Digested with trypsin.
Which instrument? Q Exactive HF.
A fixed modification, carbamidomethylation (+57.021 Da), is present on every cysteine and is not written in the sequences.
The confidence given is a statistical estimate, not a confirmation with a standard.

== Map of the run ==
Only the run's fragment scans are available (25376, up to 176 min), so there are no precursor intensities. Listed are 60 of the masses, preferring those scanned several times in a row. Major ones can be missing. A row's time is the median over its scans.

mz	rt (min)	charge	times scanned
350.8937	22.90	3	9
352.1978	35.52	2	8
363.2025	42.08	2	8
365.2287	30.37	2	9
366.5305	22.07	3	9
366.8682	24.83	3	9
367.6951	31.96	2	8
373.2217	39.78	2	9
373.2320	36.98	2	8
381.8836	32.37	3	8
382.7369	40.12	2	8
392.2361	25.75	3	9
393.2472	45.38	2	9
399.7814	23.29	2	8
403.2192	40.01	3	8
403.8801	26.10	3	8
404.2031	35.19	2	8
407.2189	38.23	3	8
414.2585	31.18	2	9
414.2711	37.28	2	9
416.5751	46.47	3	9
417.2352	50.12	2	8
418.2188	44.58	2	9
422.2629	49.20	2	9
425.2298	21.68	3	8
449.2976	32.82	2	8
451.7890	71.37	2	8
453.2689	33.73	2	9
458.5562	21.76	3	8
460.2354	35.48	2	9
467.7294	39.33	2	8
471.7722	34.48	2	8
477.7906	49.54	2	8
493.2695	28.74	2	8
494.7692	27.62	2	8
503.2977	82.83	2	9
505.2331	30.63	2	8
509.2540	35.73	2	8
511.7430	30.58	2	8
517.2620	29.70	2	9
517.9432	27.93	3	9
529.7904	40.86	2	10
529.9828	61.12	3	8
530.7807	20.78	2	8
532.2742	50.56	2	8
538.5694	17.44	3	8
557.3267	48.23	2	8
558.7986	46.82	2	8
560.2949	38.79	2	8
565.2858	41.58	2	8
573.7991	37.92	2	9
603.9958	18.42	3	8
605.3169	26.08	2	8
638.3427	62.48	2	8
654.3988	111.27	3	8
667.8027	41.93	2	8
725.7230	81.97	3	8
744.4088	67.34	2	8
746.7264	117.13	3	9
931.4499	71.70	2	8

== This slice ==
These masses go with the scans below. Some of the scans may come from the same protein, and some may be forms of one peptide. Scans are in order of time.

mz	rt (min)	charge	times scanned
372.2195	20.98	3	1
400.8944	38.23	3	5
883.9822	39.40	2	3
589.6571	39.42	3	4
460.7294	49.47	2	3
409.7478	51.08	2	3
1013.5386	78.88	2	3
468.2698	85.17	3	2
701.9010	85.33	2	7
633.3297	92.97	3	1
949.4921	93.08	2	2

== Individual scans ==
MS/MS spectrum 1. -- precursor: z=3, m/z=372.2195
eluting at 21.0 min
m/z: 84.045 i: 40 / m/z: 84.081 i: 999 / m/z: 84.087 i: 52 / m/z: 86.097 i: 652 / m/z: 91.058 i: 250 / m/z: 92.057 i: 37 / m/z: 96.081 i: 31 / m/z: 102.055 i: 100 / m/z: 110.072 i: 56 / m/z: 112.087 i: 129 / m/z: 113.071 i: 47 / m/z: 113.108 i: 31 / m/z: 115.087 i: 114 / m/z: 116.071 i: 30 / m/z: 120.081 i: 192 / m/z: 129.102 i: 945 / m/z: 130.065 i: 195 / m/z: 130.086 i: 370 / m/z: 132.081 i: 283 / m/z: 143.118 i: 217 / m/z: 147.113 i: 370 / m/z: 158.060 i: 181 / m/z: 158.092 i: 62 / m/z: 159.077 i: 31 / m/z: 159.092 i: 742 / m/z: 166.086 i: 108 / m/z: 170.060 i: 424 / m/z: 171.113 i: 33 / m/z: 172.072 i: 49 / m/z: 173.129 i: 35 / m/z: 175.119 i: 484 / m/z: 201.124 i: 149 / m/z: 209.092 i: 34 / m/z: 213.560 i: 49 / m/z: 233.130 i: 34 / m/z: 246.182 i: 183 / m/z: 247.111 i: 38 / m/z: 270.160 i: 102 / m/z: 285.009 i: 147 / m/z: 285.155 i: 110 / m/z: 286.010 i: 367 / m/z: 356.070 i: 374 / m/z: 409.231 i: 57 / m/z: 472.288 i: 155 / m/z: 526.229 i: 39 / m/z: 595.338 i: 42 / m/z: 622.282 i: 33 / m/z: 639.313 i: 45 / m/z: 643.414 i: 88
Ranking: no reliable match

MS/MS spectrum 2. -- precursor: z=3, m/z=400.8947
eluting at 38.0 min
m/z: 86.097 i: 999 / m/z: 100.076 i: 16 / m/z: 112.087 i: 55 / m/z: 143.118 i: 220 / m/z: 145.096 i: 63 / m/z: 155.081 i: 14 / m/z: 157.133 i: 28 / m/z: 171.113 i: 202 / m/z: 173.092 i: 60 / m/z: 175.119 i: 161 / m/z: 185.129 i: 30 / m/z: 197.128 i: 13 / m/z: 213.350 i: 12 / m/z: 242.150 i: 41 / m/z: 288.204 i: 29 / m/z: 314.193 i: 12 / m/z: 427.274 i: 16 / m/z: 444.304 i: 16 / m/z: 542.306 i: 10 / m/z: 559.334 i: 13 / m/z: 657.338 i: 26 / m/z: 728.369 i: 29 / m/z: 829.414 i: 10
Ranking:
* VAAIEDASRLR (strong, 85%)
* IGLATADDIRR (very weak, 10%)
Peak annotations under the best match: immonium L/I 86.097; immonium R-NH3 112.087; a2 143.118; AI-CO internal 157.133; b2 171.113; y1 175.119; AI internal 185.129; b3 242.150; y2 288.204; y3-NH3 427.274; y3 444.304; y7-NH3 829.414

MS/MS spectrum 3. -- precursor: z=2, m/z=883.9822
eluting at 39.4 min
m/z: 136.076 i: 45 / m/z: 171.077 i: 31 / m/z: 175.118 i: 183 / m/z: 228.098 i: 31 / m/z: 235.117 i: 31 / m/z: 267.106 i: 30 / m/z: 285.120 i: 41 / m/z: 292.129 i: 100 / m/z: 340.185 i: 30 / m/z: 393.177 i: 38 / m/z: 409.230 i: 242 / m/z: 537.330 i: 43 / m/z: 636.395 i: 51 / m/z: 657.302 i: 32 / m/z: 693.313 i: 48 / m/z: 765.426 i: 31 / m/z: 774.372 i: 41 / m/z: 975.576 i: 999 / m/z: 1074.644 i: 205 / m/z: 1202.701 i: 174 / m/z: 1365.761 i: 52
Ranking:
* VGGSTYQVPIEVKPHR (very strong, 99%)
Peak annotations: immonium Y 136.076; y1 175.118; PH internal 235.117; YQ internal 292.129; PIE internal 340.185; TYQ internal 393.177; y3 409.230; y4 537.330; y5 636.395; b7 693.313; y6 765.426; b8-H2O 774.372; y8 975.576; y9 1074.644; y10 1202.701; y11 1365.761

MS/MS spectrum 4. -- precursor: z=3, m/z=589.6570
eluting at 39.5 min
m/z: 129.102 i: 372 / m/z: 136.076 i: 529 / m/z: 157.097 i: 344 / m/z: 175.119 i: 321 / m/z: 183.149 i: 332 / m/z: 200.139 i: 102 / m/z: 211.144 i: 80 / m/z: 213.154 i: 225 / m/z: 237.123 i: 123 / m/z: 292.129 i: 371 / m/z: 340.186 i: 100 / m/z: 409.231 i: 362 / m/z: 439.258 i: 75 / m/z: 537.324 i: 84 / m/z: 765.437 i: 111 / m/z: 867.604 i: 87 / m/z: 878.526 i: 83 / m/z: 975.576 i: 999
Same neutral mass as scan 3, in a different charge state and at about the same time. Recurring here: that scan's y1, y3, y4, y6 and y8.
Ranking:
* VGGSTYQVPIEVKPHR (strong, 90%)
Peak annotations: a2 129.102; immonium Y 136.076; b2 157.097; y1 175.119; PI-CO internal 183.149; PI internal 211.144; YQ internal 292.129; PIE internal 340.186; y3 409.231; VPIE internal 439.258; y4 537.324; y6 765.437; y7 878.526; y8 975.576

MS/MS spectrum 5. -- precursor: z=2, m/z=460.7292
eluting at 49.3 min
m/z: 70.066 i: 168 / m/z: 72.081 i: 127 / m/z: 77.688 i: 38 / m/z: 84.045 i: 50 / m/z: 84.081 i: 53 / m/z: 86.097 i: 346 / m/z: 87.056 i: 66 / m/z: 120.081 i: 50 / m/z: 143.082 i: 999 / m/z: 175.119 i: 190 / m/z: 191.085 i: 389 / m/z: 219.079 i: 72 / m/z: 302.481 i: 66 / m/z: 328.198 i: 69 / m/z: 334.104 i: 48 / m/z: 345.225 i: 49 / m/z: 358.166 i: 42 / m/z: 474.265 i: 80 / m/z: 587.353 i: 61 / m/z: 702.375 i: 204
Ranking:
* M[+15.9949]AVEAIDR (weak, 60%)
* another sequence or form (weak, 40%)
Peak annotations: immonium V 72.081; immonium E-H2O 84.045; immonium L/I 86.097; y1 175.119; a2 191.085; b2 219.079; y4 474.265; y6 702.375

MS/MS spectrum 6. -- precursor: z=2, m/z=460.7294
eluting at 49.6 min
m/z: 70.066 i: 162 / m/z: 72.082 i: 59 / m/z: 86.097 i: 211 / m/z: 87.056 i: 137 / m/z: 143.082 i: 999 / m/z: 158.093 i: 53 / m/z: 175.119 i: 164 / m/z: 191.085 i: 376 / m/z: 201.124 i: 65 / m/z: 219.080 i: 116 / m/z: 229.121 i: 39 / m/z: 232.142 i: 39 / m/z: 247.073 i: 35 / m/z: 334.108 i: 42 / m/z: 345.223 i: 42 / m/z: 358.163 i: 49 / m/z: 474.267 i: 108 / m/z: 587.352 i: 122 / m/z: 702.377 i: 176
Ranking:
* M[+15.9949]AVEAIDR (moderate, 65%)
* another sequence or form (very weak, 35%)
Peak annotations: immonium V 72.082; immonium L/I 86.097; y1-NH3 158.093; y1 175.119; a2 191.085; b2 219.080; y4-NH3 2+ 229.121; y4 474.267; y6 702.377

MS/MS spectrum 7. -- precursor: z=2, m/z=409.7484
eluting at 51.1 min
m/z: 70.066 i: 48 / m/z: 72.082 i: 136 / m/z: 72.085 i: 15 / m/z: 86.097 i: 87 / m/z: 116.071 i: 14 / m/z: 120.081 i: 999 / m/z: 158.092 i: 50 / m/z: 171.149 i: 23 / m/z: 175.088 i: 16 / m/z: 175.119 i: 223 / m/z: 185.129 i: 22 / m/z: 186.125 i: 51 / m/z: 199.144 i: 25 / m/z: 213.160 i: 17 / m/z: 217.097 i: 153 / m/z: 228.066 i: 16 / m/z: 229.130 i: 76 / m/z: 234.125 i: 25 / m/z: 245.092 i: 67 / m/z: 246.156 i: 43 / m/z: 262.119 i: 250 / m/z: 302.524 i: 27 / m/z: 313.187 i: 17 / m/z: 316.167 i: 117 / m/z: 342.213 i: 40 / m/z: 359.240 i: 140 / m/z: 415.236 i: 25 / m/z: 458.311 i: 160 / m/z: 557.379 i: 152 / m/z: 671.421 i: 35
Ranking:
* FNVVLAR (strong, 90%)
* FNVVIAR (very weak, 10%)
Peak annotations under the best match: immonium V 72.082; immonium L/I 86.097; immonium F 120.081; y1-NH3 158.092; VV-CO internal 171.149; y1 175.119; LA internal 185.129; VV internal 199.144; VL internal 213.160; y2-NH3 229.130; a2 234.125; b2-NH3 245.092; y2 246.156; b2 262.119; NVV internal 313.187; y3-NH3 342.213; y3 359.240; y4 458.311; y5 557.379; y6 671.421

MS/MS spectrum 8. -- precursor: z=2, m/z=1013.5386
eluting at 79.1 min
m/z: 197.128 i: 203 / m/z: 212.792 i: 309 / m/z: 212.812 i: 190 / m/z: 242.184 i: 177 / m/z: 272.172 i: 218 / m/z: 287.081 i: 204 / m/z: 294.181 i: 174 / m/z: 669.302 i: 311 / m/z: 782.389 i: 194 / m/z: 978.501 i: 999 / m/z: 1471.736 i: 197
Ranking:
* KLTVNSEIYPVLCGSAFK (strong, 90%)
Peak annotations: PV internal 197.128; b2 242.184; y2 294.181; y6 669.302; y7 782.389; y9 978.501

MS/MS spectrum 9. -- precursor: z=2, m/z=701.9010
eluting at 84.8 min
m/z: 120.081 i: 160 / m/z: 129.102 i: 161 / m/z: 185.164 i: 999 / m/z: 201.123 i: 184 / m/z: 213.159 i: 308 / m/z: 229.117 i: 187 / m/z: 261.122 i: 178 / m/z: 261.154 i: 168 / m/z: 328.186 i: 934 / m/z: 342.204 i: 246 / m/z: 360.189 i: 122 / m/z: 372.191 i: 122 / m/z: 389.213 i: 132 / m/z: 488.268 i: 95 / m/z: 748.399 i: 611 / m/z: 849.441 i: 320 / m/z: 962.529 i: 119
Ranking:
* VIDLLTPYVQGGK (very strong, 99%)
Peak annotations: y1-H2O 129.102; a2 185.164; ID-CO internal 201.123; b2 213.159; ID internal 229.117; PY internal 261.122; y3 261.154; b3 328.186; IDL internal 342.204; PYV internal 360.189; y4-NH3 372.191; y4 389.213; y7 748.399; y8 849.441; y9 962.529

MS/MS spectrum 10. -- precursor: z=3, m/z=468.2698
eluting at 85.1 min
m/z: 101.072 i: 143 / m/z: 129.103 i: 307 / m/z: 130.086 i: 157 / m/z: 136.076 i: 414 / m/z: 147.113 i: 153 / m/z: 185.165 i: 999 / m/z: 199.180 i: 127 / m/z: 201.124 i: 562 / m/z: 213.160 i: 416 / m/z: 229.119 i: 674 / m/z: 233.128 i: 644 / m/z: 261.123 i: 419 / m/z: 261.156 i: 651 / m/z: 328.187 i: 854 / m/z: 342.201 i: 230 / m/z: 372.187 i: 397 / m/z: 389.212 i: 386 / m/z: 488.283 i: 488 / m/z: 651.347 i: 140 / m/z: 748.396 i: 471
Same neutral mass as scan 9, at another charge and at about the same time. The peaks in common include scan 9's b2, b3, y3, y4 and y7.
Ranking:
* VIDLLTPYVQGGK (very strong, 99%)
Peak annotations: immonium Q 101.072; y1-H2O 129.103; y1-NH3 130.086; immonium Y 136.076; y1 147.113; a2 185.165; ID-CO internal 201.124; b2 213.160; ID internal 229.119; PY-CO internal 233.128; PY internal 261.123; y3 261.156; b3 328.187; IDL internal 342.201; y4-NH3 372.187; y4 389.212; y5 488.283; y6 651.347; y7 748.396

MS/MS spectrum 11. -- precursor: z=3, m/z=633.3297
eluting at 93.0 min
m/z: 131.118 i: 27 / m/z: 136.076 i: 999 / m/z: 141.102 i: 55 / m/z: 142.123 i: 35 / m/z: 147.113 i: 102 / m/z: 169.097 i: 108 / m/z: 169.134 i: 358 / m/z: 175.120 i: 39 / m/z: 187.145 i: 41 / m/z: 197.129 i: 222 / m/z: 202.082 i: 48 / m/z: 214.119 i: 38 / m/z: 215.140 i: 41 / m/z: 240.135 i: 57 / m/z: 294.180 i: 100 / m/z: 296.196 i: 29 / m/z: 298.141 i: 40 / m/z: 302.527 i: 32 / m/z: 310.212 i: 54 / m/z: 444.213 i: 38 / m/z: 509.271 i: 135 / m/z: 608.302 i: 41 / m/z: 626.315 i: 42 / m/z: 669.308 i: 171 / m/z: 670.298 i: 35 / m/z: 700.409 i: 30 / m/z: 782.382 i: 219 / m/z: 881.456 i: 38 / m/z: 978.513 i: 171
Against scan 8, this peptide measures about 128.10 Da lighter. Shared peaks include that scan's y2, y6, y7 and y9.
Ranking:
* LTVNSEIYPVLCGSAFK (very strong, 99%)
Peak annotations: immonium Y 136.076; y1 147.113; a2 187.145; b2-H2O 197.129; NS internal 202.082; VN internal 214.119; b2 215.140; y2 294.180; b3-H2O 296.196; PVL internal 310.212; y5 509.271; b6-H2O 626.315; y6 669.308; y7 782.382; y8 881.456; y9 978.513

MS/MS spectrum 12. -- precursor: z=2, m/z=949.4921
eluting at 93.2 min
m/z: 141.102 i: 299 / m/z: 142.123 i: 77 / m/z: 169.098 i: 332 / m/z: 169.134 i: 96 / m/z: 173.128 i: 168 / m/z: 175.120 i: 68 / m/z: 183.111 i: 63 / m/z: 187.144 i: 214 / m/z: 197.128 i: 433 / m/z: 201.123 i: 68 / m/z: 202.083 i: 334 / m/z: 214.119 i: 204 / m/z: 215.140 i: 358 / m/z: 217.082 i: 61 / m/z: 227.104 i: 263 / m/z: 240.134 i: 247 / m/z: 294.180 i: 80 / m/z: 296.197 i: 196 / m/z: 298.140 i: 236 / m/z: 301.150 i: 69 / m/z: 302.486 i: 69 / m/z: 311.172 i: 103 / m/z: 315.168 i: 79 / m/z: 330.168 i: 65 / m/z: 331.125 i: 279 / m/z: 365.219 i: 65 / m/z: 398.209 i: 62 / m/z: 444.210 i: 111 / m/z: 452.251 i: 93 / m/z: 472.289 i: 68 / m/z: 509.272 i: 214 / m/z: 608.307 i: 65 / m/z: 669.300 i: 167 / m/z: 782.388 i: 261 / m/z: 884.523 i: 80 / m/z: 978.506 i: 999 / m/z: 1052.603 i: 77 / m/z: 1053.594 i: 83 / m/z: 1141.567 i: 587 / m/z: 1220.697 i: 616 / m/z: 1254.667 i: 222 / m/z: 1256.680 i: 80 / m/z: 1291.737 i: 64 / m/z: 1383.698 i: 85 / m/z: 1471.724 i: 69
Same neutral mass as scan 11, in a different charge state and at about the same time. Recurring here: scan 11's b2, y2, y5, y6, y7 and y9.
Ranking:
* LTVNSEIYPVLCGSAFK (very strong, 99%)
Peak annotations: TV-CO internal 173.128; a2 187.144; b2-H2O 197.128; TV internal 201.123; NS internal 202.083; VN internal 214.119; b2 215.140; SE internal 217.082; y2 294.180; b3-H2O 296.197; VNS internal 301.150; TVN internal 315.168; SEI internal 330.168; NSE internal 331.125; y3 365.219; NSEI internal 444.210; y4 452.251; y5 509.272; y6 669.300; y7 782.388; y9 978.506; y10 1141.567; y11 1254.667; y12 1383.698

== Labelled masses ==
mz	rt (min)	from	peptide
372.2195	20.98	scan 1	not assigned
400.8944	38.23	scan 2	VAAIEDASRLR
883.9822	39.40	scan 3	VGGSTYQVPIEVKPHR
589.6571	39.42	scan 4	VGGSTYQVPIEVKPHR
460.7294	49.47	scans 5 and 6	M[+15.9949]AVEAIDR (uncertain)
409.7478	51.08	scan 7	FNVVLAR
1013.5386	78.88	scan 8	KLTVNSEIYPVLCGSAFK
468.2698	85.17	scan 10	VIDLLTPYVQGGK
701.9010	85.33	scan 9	VIDLLTPYVQGGK
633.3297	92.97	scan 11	LTVNSEIYPVLCGSAFK
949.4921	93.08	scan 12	LTVNSEIYPVLCGSAFK